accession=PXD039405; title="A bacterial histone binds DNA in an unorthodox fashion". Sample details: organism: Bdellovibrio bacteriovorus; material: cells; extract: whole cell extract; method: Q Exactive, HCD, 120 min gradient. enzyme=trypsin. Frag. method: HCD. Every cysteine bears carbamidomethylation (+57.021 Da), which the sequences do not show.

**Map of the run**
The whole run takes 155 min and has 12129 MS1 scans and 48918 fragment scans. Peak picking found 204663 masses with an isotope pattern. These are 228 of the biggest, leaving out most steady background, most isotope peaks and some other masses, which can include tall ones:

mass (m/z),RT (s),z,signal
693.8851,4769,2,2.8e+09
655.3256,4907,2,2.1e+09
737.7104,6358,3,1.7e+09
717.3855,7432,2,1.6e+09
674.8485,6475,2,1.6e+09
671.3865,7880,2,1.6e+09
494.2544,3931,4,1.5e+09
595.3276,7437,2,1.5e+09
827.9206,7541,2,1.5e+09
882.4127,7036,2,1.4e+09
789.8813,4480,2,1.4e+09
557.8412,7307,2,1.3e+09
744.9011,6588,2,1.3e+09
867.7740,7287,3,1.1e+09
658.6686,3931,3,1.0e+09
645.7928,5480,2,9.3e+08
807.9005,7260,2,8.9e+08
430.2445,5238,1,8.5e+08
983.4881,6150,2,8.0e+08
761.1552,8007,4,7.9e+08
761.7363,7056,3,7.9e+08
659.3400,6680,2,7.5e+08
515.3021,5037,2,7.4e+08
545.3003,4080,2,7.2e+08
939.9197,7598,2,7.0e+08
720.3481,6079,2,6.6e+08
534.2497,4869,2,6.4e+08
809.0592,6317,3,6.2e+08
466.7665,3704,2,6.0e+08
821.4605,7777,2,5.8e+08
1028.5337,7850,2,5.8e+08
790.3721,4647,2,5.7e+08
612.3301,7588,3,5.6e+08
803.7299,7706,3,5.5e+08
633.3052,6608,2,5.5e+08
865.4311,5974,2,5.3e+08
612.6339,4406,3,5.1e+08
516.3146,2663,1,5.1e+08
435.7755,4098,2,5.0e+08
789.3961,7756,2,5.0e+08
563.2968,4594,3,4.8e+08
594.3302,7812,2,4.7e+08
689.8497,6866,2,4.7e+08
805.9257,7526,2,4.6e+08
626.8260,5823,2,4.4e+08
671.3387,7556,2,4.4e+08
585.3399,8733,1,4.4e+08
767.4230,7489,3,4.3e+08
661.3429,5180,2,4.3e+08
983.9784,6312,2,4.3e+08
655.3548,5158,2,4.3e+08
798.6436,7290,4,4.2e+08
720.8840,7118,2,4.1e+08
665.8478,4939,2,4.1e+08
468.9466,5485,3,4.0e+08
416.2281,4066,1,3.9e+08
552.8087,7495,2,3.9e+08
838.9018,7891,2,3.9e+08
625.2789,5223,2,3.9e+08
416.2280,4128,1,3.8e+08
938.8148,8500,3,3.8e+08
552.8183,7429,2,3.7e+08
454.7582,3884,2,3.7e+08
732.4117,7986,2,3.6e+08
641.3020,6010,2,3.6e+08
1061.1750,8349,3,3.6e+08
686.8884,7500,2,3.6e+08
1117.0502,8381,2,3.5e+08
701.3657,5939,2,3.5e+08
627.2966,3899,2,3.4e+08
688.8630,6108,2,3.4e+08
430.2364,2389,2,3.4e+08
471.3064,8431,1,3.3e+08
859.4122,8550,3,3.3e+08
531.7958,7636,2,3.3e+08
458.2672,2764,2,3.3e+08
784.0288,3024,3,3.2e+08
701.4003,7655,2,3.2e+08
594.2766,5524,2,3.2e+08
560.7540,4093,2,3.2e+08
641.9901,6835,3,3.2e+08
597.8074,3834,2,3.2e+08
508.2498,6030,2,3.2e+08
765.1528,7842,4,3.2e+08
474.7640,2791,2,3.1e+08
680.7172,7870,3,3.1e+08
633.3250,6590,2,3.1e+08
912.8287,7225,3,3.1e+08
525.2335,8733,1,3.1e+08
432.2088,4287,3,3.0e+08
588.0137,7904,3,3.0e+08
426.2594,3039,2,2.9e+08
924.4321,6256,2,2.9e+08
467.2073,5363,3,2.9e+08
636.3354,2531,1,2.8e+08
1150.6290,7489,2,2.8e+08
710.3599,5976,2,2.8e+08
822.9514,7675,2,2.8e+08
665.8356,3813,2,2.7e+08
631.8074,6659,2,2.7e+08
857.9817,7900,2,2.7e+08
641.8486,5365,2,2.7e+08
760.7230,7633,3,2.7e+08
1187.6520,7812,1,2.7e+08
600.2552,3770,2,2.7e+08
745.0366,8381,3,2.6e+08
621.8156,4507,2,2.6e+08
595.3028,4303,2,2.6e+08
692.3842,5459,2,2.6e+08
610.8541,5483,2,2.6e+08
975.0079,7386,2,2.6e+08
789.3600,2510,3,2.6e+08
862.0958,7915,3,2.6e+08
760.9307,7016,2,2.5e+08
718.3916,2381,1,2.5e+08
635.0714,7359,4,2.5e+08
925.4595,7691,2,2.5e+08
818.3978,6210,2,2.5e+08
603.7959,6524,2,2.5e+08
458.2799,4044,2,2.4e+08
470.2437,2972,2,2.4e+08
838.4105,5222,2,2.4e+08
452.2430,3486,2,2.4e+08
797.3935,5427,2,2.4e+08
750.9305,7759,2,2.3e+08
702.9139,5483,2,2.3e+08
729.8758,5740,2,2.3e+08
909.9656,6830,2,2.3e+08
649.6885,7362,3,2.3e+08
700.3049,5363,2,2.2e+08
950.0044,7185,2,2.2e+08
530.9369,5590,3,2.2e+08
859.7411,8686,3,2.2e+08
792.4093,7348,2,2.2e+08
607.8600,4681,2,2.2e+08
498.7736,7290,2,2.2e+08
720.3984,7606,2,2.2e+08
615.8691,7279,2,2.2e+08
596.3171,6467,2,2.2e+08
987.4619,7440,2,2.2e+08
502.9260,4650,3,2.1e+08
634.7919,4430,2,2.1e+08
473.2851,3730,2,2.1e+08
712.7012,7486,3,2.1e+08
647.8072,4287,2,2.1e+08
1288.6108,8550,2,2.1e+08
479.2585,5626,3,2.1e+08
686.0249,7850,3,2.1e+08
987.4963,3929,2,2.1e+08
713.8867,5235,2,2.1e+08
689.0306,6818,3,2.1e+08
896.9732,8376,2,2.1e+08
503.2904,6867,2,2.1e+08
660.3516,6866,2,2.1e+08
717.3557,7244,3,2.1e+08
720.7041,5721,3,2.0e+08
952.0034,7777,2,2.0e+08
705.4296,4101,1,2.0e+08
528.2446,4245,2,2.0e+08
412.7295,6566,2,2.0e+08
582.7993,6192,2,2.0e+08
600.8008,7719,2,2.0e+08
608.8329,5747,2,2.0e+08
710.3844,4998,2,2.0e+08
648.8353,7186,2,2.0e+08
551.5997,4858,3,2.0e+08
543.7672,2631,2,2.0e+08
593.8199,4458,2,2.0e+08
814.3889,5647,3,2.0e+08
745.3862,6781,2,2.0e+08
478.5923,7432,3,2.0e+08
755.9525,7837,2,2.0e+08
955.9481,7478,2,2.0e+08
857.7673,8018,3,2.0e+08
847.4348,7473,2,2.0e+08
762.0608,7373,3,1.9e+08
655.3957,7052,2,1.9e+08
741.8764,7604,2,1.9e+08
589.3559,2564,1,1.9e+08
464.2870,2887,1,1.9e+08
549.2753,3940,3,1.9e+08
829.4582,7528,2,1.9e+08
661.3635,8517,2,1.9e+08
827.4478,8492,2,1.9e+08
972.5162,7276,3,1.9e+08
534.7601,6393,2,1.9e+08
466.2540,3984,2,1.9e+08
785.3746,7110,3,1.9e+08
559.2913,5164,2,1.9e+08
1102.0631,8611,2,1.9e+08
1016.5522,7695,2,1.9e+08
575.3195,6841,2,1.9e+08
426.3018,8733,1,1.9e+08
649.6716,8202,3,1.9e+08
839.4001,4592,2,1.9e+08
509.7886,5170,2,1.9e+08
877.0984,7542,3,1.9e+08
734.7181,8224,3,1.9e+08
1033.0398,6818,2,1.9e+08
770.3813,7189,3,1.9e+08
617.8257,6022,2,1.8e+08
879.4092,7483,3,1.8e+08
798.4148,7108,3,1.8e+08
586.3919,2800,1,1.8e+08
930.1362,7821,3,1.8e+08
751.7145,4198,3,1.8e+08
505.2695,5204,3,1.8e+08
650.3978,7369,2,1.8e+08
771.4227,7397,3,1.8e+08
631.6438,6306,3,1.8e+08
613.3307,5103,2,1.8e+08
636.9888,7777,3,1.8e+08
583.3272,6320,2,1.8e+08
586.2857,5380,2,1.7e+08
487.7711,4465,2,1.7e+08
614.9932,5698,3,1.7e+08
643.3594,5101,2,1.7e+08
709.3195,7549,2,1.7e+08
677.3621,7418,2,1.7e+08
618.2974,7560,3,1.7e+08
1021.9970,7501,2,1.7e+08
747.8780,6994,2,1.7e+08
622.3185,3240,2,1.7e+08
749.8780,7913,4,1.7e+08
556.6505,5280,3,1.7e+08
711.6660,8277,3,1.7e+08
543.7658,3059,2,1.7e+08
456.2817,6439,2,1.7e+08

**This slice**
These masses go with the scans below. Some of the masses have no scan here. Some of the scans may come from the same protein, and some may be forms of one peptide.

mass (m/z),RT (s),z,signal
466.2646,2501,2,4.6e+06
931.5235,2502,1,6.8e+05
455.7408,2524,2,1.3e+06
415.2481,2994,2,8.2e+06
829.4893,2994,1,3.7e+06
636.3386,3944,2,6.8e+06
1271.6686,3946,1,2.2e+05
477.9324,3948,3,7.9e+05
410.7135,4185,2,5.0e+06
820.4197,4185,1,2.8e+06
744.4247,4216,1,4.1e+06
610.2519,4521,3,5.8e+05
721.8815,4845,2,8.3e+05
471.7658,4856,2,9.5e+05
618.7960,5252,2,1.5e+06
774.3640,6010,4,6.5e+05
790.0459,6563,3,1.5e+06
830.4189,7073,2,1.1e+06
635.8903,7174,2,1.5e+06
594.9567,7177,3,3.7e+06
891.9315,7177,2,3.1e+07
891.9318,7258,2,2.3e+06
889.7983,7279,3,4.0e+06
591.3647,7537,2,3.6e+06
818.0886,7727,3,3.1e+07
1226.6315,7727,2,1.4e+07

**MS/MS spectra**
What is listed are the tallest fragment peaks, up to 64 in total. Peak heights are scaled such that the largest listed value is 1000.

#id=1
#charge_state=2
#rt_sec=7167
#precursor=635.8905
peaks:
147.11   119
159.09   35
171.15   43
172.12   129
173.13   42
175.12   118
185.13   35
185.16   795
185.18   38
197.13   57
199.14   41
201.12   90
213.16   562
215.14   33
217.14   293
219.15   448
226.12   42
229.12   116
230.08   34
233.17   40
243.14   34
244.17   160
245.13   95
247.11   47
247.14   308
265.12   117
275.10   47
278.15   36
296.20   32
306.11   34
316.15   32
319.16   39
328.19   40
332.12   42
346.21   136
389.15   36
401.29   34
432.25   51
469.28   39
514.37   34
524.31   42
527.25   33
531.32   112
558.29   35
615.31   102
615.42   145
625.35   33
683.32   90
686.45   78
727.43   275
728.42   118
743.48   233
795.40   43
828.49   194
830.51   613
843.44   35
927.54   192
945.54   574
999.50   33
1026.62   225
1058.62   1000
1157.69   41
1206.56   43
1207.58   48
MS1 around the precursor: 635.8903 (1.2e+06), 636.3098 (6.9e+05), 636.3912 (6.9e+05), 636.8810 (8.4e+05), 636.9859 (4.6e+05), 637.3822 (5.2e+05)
Rank 1: IVLDSGATLLIR
Reliability: 99%
Assignments: y1 175.12 | y3 401.29 | y4 514.37 | y5 615.42 | y6 686.45 | y7 743.48 | y8 830.51 | y9 945.54 | y10 1058.62 | y11 1157.69 | b2 213.16 | a2 185.16 | int(TL-H2O) 197.13 | int(LD-CO) 201.12 | int(TL) 215.14 | int(LD) 229.12 | int(LDS) 316.15 | int(VLD) 328.19

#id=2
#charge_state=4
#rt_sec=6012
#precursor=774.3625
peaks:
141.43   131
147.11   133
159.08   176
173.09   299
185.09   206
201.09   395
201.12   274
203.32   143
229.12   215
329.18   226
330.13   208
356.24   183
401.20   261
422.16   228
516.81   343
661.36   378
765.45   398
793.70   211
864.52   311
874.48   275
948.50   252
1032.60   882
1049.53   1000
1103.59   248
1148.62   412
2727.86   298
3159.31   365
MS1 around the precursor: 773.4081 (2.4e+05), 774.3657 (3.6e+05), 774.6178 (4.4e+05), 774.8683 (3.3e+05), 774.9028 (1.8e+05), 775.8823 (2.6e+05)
Rank 1: EAIN[Deamidated]GNYYSNHYTTESTDPAVTEFIKK via the M+1 peak
Reliability: 45%
Competing matches: EAINGN[Deamidated]YYSNHYTTESTDPAVTEFIKK via the M+1 peak - 5%; EAINGNYYSN[Deamidated]HYTTESTDPAVTEFIKK via the M+1 peak - 5%
Assignments, assuming the first: y1 147.11 | y6 765.45 | y7 864.52 | y9 1032.60 | y9(2+) 516.81 | b2 201.09 | a2 173.09 | int(AVTE) 401.20

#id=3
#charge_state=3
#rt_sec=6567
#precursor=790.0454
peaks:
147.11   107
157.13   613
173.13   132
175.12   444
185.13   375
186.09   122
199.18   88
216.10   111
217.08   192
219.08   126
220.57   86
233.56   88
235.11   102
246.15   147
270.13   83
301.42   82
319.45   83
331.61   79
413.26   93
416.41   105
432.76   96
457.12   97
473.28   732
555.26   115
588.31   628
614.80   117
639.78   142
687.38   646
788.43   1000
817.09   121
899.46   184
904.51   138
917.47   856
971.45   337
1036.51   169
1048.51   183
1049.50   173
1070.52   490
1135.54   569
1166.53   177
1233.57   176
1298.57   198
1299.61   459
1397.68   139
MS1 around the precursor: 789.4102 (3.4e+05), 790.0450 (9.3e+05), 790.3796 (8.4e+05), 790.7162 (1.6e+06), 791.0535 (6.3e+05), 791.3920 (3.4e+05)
Rank 1: AITNFASHEVYSMETVDNIAR
Reliability: 99%
Assignments: y1 175.12 | y2 246.15 | y4 473.28 | y5 588.31 | y6 687.38 | y7 788.43 | y8 917.47 | y9 1048.51 | y10 1135.54 | y12 1397.68 | b2 185.13 | b9 971.45 | b10 1070.52 | b11 1233.57 | y8-H2O 899.46 | a2 157.13 | int(TN) 216.10 | int(SM) 219.08

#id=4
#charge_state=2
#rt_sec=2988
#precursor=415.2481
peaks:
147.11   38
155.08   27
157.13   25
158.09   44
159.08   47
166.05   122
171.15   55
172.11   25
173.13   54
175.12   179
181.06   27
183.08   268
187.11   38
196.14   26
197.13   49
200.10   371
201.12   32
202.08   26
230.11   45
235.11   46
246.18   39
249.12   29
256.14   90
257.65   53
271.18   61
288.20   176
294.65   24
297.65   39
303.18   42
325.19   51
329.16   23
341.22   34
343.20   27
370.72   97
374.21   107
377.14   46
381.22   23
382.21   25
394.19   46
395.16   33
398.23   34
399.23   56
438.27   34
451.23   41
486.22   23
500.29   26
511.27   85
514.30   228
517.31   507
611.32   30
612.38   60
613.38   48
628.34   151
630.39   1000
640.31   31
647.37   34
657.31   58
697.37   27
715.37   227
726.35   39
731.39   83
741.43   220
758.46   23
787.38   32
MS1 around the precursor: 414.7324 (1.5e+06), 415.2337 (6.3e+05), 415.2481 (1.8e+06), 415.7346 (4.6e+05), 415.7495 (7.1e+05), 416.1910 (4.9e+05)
Rank 1: AQLTQIR
Reliability: 99%
Assignments: y1 175.12 | y2 288.20 | y4 517.31 | y5 630.39 | y6 758.46 | b2 200.10 | y1-NH3 158.09 | y2-NH3 271.18 | y3-NH3 399.23 | y4-NH3 500.29 | y5-H2O 612.38 | y6-NH3 741.43 | y6-H2O(2+) 370.72 | b2-NH3 183.08 | a2 172.11 | int(TQ) 230.11 | int(QLT-H2O) 325.19 | int(QLT) 343.20

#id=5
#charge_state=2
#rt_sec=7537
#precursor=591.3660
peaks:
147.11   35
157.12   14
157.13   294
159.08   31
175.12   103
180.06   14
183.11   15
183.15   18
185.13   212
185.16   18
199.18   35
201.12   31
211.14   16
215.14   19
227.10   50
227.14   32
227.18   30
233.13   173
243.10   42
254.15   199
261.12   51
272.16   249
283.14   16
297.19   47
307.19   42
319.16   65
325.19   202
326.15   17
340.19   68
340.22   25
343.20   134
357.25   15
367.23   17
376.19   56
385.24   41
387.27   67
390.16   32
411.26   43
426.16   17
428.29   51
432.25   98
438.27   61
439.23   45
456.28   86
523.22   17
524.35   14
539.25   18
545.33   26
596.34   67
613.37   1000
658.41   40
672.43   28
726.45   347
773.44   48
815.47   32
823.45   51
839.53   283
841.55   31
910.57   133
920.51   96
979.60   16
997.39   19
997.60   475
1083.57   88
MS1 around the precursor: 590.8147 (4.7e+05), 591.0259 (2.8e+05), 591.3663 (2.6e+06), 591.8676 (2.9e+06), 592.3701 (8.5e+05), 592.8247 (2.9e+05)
Rank 1: ALSALIPELVR
Reliability: 99%
Assignments: y1 175.12 | y3 387.27 | y5 613.37 | y5(2+) 307.19 | y6 726.45 | y7 839.53 | y8 910.57 | y9 997.60 | b2 185.13 | b3 272.16 | b4 343.20 | b5 456.28 | y5-NH3 596.34 | y7-H2O(2+) 411.26 | y9-H2O 979.60 | b3-H2O 254.15 | b4-H2O 325.19 | b5-H2O 438.27 | a2 157.13 | a5 428.29 | int(SA) 159.08 | int(LS-H2O) 183.11 | int(IP-CO) 183.15 | int(LI-CO) 199.18 | int(LS) 201.12 | int(IP) 211.14 | int(PE) 227.10 | int(LI) 227.18 | int(IPE) 340.19 | int(LSAL) 385.24

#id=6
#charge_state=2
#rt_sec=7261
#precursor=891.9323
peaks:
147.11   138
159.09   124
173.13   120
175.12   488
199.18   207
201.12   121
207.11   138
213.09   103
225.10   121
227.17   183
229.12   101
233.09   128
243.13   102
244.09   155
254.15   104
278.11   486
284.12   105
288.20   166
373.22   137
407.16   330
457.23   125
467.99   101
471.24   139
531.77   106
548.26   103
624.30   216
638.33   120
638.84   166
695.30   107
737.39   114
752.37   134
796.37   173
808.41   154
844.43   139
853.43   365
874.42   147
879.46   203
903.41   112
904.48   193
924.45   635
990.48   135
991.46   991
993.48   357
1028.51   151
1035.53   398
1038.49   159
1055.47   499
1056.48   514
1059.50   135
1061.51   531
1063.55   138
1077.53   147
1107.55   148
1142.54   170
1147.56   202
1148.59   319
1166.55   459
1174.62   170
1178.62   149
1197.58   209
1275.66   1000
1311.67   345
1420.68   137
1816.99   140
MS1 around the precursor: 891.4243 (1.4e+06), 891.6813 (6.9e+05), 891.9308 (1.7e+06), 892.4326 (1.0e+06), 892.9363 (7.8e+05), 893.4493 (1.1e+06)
Rank 1: YNETPDALAALGYDAAK
Reliability: 99%
Assignments: y1 147.11 | y6 624.30 | y7 737.39 | y8 808.41 | y9 879.46 | y12 1178.62 | y13 1275.66 | y13(2+) 638.33 | b2 278.11 | b3 407.16 | y2-NH3 201.12 | b11-NH3 1142.54 | int(PDA) 284.12 | y13(2+) M+1 638.84

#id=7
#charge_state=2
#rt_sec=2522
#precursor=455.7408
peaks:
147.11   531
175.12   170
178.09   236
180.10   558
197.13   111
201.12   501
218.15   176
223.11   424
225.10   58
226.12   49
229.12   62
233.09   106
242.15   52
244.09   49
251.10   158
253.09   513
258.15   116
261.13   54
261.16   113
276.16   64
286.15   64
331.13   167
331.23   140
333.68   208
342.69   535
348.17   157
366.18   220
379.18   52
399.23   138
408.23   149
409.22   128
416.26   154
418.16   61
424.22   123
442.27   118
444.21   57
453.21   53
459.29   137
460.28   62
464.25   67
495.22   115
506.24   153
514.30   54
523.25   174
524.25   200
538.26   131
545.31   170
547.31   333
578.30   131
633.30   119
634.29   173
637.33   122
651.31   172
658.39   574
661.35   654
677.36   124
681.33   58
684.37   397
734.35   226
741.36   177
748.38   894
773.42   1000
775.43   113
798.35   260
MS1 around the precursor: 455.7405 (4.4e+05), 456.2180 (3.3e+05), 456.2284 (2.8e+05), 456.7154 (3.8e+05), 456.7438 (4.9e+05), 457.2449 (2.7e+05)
Rank 1: HDIELQR
Reliability: 99%
Assignments: y1 175.12 | y3 416.26 | y4 545.31 | y5 658.39 | y6 773.42 | b2 253.09 | b3 366.18 | b4 495.22 | y2-NH3 286.15 | y3-NH3 399.23 | b3-H2O 348.17 | a2 225.10

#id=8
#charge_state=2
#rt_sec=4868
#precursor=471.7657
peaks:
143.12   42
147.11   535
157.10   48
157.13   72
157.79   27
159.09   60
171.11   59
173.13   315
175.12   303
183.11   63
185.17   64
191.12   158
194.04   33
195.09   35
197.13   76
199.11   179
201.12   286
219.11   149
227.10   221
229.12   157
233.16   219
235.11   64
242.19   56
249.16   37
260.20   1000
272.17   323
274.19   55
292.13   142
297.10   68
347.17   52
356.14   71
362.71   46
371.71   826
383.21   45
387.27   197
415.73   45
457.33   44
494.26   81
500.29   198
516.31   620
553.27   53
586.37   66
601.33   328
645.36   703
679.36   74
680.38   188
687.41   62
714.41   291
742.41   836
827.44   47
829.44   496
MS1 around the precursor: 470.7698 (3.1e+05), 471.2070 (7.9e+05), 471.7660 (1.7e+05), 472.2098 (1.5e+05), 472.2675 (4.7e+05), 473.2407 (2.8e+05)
Rank 1: ISPEELVR
Reliability: 99%
Assignments: y1 175.12 | y2 274.19 | y3 387.27 | y4 516.31 | y5 645.36 | y6 742.41 | y6(2+) 371.71 | y7 829.44 | b2 201.12 | y6-H2O(2+) 362.71 | b2-H2O 183.11 | a2 173.13 | int(PE-CO) 199.11 | int(PE) 227.10 | int(PEE) 356.14

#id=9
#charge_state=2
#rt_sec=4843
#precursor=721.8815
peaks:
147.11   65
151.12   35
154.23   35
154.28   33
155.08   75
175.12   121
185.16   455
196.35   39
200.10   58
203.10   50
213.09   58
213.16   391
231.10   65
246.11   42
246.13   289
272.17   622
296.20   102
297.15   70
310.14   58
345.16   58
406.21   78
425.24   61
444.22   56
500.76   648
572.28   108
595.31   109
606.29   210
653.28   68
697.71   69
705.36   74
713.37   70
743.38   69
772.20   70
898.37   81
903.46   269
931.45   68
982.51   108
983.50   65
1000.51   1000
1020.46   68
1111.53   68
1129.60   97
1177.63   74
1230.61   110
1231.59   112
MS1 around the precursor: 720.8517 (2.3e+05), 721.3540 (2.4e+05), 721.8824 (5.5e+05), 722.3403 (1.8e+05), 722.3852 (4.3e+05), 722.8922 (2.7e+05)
Rank 1: IVTEPPTVAEMQK
Reliability: 99%
Assignments: y1 147.11 | y3 406.21 | y5 606.29 | y6 705.36 | y8 903.46 | y9 1000.51 | y9(2+) 500.76 | y11 1230.61 | b2 213.16 | y9-H2O 982.51 | b3-H2O 296.20 | b4-H2O 425.24 | a2 185.16 | precursor-NH3(2+) 713.37 | int(TE-CO) 203.10 | int(TE-H2O) 213.09 | int(TE) 231.10 | int(PPTVAE) 595.31

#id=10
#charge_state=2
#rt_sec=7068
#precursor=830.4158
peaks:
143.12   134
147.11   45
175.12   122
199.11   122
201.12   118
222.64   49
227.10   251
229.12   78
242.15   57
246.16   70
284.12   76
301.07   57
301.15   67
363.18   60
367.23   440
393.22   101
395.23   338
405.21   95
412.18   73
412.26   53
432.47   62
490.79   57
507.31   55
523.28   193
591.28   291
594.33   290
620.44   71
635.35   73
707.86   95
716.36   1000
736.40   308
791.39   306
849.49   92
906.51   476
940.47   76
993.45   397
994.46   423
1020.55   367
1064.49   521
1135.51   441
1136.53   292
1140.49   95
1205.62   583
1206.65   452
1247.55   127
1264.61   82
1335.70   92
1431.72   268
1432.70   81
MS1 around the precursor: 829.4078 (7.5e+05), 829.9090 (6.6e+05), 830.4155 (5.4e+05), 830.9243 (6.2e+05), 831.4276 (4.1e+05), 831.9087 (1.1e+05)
Rank 1: VEPEGQNGLTELFAR
Reliability: 90%
Assignments: y1 175.12 | y2 246.16 | y3 393.22 | y5 635.35 | y6 736.40 | y7 849.49 | y8 906.51 | y9 1020.55 | y11 1205.62 | y13 1431.72 | y13(2+) 716.36 | b2 229.12 | b11-H2O 1136.53 | a2 201.12 | int(EP-CO) 199.11 | int(EP) 227.10 | int(PEG) 284.12 | int(PEGQ) 412.18

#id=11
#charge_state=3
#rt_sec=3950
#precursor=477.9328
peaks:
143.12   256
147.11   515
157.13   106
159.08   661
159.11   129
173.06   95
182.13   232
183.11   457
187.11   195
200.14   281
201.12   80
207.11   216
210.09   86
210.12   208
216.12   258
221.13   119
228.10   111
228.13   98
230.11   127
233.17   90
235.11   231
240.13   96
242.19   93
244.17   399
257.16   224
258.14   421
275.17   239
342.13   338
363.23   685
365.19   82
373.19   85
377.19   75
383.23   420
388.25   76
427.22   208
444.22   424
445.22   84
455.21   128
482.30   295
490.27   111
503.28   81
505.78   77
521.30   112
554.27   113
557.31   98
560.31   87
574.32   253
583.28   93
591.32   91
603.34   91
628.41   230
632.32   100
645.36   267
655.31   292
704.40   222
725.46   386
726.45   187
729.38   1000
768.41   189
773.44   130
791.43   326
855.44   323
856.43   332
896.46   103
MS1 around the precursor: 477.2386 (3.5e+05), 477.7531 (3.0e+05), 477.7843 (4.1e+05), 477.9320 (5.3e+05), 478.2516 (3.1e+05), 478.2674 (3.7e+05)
Rank 1: QVYALKPEDIQK
Reliability: 99%
Assignments: y1 147.11 | y2 275.17 | y3 388.25 | y4 503.28 | y5 632.32 | y6 729.38 | y6(2+) 365.19 | y9(2+) 521.30 | b2 228.13 | y2-H2O 257.16 | y2-NH3 258.14 | b2-H2O 210.12 | b3-H2O 373.19 | b4-H2O 444.22 | b5-H2O 557.31 | a2 200.14 | int(PED) 342.13 | int(PEDI) 455.21

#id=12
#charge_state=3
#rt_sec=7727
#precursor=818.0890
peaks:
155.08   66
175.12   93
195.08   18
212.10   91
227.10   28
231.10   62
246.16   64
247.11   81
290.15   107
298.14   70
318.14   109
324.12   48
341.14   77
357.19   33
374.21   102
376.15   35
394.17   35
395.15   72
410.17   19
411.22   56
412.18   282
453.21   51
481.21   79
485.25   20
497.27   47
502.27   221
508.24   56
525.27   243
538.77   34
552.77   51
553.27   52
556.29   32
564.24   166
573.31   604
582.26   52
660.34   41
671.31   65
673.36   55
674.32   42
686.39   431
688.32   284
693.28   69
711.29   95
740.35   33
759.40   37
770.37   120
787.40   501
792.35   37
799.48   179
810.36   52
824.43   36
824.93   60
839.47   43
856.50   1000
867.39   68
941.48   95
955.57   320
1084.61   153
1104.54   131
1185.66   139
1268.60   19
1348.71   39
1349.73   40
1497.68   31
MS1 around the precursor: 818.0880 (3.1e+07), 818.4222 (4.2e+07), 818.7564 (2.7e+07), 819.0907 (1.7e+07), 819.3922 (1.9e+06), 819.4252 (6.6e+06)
Rank 1: NPEAIYVPGYYTEVGLIAQQAR
Reliability: 99%
Assignments: y1 175.12 | y2 246.16 | y3 374.21 | y4 502.27 | y5 573.31 | y6 686.39 | y7 799.48 | y8 856.50 | y9 955.57 | y10 1084.61 | y11 1185.66 | y12 1348.71 | b2 212.10 | b3 341.14 | b4 412.18 | b5 525.27 | b6 688.32 | b7 787.40 | b9 941.48 | b10 1104.54 | b13 1497.68 | y3-NH3 357.19 | y4-NH3 485.25 | y5-NH3 556.29 | y8-NH3 839.47 | y15-H2O(2+) 824.43 | y15-NH3(2+) 824.93 | b2-NH3 195.08 | b3-NH3 324.12 | b4-NH3 395.15 | b5-NH3 508.24 | b6-NH3 671.31 | b7-NH3 770.37 | a5 497.27 | a6 660.34 | a7 759.40 | int(PG) 155.08 | int(PE) 227.10 | int(TE) 231.10 | int(PEA) 298.14 | int(PGY) 318.14 | int(PEAI) 411.22 | int(PGYY) 481.21 | int(PGYYT) 582.26 | int(PGYYTE) 711.29

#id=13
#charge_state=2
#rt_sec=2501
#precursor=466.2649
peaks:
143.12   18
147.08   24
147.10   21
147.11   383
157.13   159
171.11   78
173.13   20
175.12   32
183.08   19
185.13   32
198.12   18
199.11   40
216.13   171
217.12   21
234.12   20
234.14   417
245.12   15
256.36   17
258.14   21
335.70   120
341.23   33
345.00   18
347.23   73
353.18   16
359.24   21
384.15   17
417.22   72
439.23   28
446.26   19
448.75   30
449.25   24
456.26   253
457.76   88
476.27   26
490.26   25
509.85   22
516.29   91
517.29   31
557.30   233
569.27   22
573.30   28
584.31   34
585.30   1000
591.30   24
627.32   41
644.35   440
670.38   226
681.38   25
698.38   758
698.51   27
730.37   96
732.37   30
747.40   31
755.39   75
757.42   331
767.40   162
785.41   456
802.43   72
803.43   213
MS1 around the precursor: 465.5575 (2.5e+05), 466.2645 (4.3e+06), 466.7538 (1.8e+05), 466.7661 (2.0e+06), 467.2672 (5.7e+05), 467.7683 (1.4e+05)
Rank 1: AIRDELSK
Reliability: 99%
Assignments: y1 147.11 | y2 234.14 | y3 347.23 | y4 476.27 | y5 591.30 | y6 747.40 | b2 185.13 | b3 341.23 | b4 456.26 | b5 585.30 | b6 698.38 | b7 785.41 | y2-H2O 216.13 | y2-NH3 217.12 | y6-NH3 730.37 | b4-NH3 439.23 | b7-H2O 767.40 | a2 157.13 | a5 557.30 | a6 670.38 | a7 757.42

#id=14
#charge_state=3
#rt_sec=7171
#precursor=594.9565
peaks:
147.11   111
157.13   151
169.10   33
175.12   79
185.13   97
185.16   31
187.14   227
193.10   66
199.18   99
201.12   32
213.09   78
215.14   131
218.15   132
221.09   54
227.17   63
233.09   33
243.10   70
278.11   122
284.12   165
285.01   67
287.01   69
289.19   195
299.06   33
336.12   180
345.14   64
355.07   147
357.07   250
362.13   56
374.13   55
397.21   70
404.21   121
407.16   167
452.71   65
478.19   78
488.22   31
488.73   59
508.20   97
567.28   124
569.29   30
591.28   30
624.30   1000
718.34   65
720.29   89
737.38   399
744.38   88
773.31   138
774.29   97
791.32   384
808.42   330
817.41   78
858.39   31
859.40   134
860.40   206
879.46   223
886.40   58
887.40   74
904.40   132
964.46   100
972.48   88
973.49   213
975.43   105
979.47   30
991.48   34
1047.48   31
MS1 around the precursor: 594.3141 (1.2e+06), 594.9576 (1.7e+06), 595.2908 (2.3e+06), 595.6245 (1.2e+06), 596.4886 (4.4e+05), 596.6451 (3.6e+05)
The same neutral mass as scan 6, at another charge. Shared peaks include scan 6's b2, b3, y1, y6, y7, y8 and y9.
Rank 1: YNETPDALAALGYDAAK
Reliability: 99%
Assignments: y1 147.11 | y2 218.15 | y3 289.19 | y4 404.21 | y5 567.28 | y6 624.30 | y7 737.38 | y8 808.42 | y9 879.46 | b2 278.11 | b3 407.16 | b4 508.20 | b6 720.29 | b7 791.32 | b8 904.40 | b9 975.43 | y2-NH3 201.12 | y15-H2O(2+) 744.38 | b7-H2O 773.31 | b7-NH3 774.29 | b8-H2O 886.40 | int(AL-CO) 157.13 | int(AL) 185.13 | int(GY-CO) 193.10 | int(PD) 213.09 | int(GY) 221.09 | int(PDA) 284.12 | int(GYD) 336.12 | int(NET) 345.14 | int(PDAL) 397.21

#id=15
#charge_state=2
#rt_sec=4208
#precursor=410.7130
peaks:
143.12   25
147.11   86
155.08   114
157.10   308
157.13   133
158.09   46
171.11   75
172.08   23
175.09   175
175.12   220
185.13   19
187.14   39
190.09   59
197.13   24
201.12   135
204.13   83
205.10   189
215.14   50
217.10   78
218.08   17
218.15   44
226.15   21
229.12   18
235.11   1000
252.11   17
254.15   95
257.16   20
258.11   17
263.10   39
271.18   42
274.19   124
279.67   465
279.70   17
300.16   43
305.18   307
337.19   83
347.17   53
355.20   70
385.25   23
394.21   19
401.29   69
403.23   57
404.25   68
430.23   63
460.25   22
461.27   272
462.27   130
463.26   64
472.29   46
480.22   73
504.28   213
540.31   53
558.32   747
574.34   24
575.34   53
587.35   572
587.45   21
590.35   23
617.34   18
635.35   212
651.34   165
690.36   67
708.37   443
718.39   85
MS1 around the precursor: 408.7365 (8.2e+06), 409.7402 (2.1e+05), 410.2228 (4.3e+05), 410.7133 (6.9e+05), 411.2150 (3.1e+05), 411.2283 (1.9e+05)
Rank 1: DFPGVTGK
Reliability: 99%
Assignments: y1 147.11 | y2 204.13 | y3 305.18 | y4 404.25 | y5 461.27 | y6 558.32 | y6(2+) 279.67 | b2 263.10 | y6-H2O 540.31 | a2 235.11 | int(PGV) 254.15 | int(PGVT) 355.20

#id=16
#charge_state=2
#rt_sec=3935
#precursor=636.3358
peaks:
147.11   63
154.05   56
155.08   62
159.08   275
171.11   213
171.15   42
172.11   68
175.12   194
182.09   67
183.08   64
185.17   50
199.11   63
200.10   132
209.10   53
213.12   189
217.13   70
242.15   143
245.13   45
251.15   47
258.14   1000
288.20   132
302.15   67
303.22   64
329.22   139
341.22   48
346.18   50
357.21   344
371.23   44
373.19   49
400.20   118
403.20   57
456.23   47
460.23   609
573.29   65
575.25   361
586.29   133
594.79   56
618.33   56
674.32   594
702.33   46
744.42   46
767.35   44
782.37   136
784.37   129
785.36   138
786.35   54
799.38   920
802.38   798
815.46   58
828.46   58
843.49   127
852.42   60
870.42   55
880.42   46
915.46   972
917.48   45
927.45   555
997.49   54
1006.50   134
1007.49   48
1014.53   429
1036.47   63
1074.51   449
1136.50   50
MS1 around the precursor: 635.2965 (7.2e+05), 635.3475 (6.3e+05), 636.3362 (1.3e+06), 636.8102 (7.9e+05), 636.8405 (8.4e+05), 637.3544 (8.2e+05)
Rank 1: SAVVIQVDGNNR
Reliability: 90%
Assignments: y1 175.12 | y4 460.23 | y5 575.25 | y6 674.32 | y7 802.38 | y8 915.46 | y9 1014.53 | b2 159.08 | b3 258.14 | b4 357.21 | y7-H2O 784.37 | y7-NH3 785.36 | a4 329.22 | int(AV) 171.11 | int(IQ) 242.15 | int(VIQ) 341.22
Likely co-fragmented peptide: TPFGAPEFHNR (2+), giving b2 199.11 | b3 346.18 | b4 403.20 | y4 573.29 | y5 702.33 | y6 799.38 | y7 870.42 | y8 927.45 | y9 1074.51

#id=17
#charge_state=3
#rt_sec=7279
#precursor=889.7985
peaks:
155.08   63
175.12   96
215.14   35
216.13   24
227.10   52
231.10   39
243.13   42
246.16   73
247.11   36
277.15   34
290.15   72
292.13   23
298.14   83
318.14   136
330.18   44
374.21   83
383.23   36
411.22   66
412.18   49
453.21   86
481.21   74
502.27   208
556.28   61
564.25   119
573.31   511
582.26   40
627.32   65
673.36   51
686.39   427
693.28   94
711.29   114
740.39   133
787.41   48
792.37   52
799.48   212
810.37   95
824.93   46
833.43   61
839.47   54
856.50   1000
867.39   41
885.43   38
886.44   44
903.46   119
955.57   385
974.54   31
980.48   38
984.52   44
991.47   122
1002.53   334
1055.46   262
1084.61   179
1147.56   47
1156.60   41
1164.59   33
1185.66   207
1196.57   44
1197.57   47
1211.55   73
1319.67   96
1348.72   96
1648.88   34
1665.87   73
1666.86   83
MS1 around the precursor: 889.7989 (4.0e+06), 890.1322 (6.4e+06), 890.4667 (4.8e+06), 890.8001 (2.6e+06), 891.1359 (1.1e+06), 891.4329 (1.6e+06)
Relative to scan 12, this peptide measures about 215.13 Da heavier. Recurring here: scan 12's y5, y6, y7, y8, y9, y10, y11 and y12. Moved by the same mass: that scan's b5 to 740.39 (b7 here), b6 to 903.46 (b8 here), b7 to 1002.53 (b9 here), b9 to 1156.60 (b11 here), b10 to 1319.67 (b12 here).
Rank 1: SKNPEAIYVPGYYTEVGLIAQQAR
Reliability: 99%
Assignments: y1 175.12 | y2 246.16 | y3 374.21 | y4 502.27 | y5 573.31 | y6 686.39 | y7 799.48 | y8 856.50 | y9 955.57 | y10 1084.61 | y11 1185.66 | y12 1348.72 | y15 1665.87 | y15(2+) 833.43 | b2 216.13 | b3 330.18 | b7 740.39 | b8 903.46 | b9 1002.53 | b11 1156.60 | b12 1319.67 | y8-NH3 839.47 | b9-H2O 984.52 | int(PG) 155.08 | int(PE) 227.10 | int(TE) 231.10 | int(IY) 277.15 | int(PEA) 298.14 | int(PGY) 318.14 | int(PEAI) 411.22 | int(NPEA) 412.18 | int(PGYY) 481.21 | int(PEAIYV) 673.36 | int(PGYYTE) 711.29 | y15 M+1 1666.86

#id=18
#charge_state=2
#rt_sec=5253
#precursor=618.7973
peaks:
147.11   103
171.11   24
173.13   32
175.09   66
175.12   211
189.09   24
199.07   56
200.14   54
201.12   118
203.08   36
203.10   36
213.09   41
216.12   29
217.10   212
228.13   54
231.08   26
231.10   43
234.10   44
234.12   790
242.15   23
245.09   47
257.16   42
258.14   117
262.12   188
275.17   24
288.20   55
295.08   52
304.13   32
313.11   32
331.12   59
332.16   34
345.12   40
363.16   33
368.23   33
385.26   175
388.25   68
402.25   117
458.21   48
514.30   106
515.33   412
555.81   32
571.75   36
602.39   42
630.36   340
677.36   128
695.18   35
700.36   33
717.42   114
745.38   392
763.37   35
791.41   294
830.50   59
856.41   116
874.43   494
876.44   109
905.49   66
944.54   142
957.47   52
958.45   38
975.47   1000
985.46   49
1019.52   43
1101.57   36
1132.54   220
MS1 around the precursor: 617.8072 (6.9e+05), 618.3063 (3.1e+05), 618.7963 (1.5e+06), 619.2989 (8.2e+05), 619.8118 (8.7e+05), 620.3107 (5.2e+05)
Rank 1: NFTEDDINLR
Reliability: 99%
Assignments: y1 175.12 | y2 288.20 | y3 402.25 | y4 515.33 | y5 630.36 | y6 745.38 | y7 874.43 | y8 975.47 | b2 262.12 | b3 363.16 | y7-H2O 856.41 | y8-H2O 957.47 | y8-NH3 958.45 | b2-NH3 245.09 | a2 234.12 | int(IN-CO) 200.14 | int(TE-CO) 203.10 | int(TE-H2O) 213.09 | int(IN) 228.13 | int(TE) 231.10
Likely co-fragmented peptide: DTNLNYEPLR (2+), giving b3 331.12 | y3 385.26 | y4 514.30 | y5 677.36 | y6 791.41

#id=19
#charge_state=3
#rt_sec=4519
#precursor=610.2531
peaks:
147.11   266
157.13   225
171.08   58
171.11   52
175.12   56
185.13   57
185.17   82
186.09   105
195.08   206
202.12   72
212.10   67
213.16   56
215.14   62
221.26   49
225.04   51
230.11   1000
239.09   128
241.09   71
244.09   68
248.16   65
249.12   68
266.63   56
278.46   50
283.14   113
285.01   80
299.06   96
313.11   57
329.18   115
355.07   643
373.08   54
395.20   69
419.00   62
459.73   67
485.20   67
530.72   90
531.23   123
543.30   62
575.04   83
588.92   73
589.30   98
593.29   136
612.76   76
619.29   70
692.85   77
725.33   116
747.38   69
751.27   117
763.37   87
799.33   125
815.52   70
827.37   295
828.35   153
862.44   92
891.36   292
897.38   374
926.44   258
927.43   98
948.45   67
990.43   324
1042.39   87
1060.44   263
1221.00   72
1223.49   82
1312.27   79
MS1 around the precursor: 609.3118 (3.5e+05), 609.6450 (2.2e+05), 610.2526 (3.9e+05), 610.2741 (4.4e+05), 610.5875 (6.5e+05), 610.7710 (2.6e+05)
Rank 1: AGSNEFYYGDHDYYK
Reliability: 85%
Assignments: y1 147.11 | y5 725.33 | y7 897.38 | y8 1060.44 | y8(2+) 530.72 | y9 1223.49 | b4-NH3 313.11

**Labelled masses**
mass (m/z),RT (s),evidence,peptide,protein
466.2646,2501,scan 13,AIRDELSK,"Branched-chain amino acid ABC transporter, amino acid-binding protein (Q6MHZ9)"
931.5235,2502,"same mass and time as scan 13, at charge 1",AIRDELSK,"Branched-chain amino acid ABC transporter, amino acid-binding protein (Q6MHZ9)"
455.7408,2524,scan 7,HDIELQR,Zinc protease (Q6MGQ5)
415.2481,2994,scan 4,AQLTQIR,"Branched-chain amino acid ABC transporter, amino acid-binding protein (Q6MHZ9)"
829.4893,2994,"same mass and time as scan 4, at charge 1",AQLTQIR,"Branched-chain amino acid ABC transporter, amino acid-binding protein (Q6MHZ9)"
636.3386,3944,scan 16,SAVVIQVDGNNR,"Branched-chain amino acid ABC transporter, amino acid-binding protein (Q6MHZ9)"
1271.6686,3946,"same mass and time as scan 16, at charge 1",SAVVIQVDGNNR,"Branched-chain amino acid ABC transporter, amino acid-binding protein (Q6MHZ9)"
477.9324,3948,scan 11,QVYALKPEDIQK,Zinc protease (Q6MGQ5)
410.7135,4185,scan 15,DFPGVTGK,"Branched-chain amino acid ABC transporter, amino acid-binding protein (Q6MHZ9)"
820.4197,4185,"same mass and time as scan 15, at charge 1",DFPGVTGK,"Branched-chain amino acid ABC transporter, amino acid-binding protein (Q6MHZ9)"
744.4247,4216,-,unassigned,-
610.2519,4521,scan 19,AGSNEFYYGDHDYYK,Zinc protease (Q6MGQ5)
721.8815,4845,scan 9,IVTEPPTVAEMQK,Zinc protease (Q6MGQ5)
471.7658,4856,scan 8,ISPEELVR,Zinc protease (Q6MGQ5)
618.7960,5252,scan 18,NFTEDDINLR,Zinc protease (Q6MGQ5)
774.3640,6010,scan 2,EAIN[Deamidated]GNYYSNHYTTESTDPAVTEFIKK via the M+1 peak (only a guess),"Branched-chain amino acid ABC transporter, amino acid-binding protein (Q6MHZ9), if the peptide is right"
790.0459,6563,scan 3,AITNFASHEVYSMETVDNIAR,Zinc protease (Q6MGQ5)
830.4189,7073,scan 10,VEPEGQNGLTELFAR,Zinc protease (Q6MGQ5)
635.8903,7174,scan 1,IVLDSGATLLIR,Zinc protease (Q6MGQ5)
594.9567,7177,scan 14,YNETPDALAALGYDAAK,"Branched-chain amino acid ABC transporter, amino acid-binding protein (Q6MHZ9)"
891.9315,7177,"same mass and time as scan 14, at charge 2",YNETPDALAALGYDAAK,"Branched-chain amino acid ABC transporter, amino acid-binding protein (Q6MHZ9)"
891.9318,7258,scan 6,YNETPDALAALGYDAAK,"Branched-chain amino acid ABC transporter, amino acid-binding protein (Q6MHZ9)"
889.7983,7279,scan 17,SKNPEAIYVPGYYTEVGLIAQQAR,"Branched-chain amino acid ABC transporter, amino acid-binding protein (Q6MHZ9)"
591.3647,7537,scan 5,ALSALIPELVR,Zinc protease (Q6MGQ5)
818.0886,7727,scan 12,NPEAIYVPGYYTEVGLIAQQAR,"Branched-chain amino acid ABC transporter, amino acid-binding protein (Q6MHZ9)"
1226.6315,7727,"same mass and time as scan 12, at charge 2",NPEAIYVPGYYTEVGLIAQQAR,"Branched-chain amino acid ABC transporter, amino acid-binding protein (Q6MHZ9)"

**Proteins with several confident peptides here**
- Scans 1, 3, 5, 7, 8, 9, 10, 11, 18 and 19: 10 peptides of Zinc protease (Bd3869, Q6MGQ5). These scans cover residues 314-358, 360-374, 379-390, 463-474, 494-508, 516-525, 786-793 and 802-808 of its 868 residues.
- Scans 4, 6, 12, 13, 14, 15, 16 and 17: 7 peptides of Branched-chain amino acid ABC transporter, amino acid-binding protein (Bd3385, Q6MHZ9). These scans cover residues 207-237, 293-309, 325-332, 335-342 and 354-365 of its 373 residues. Scan 2 may belong here too.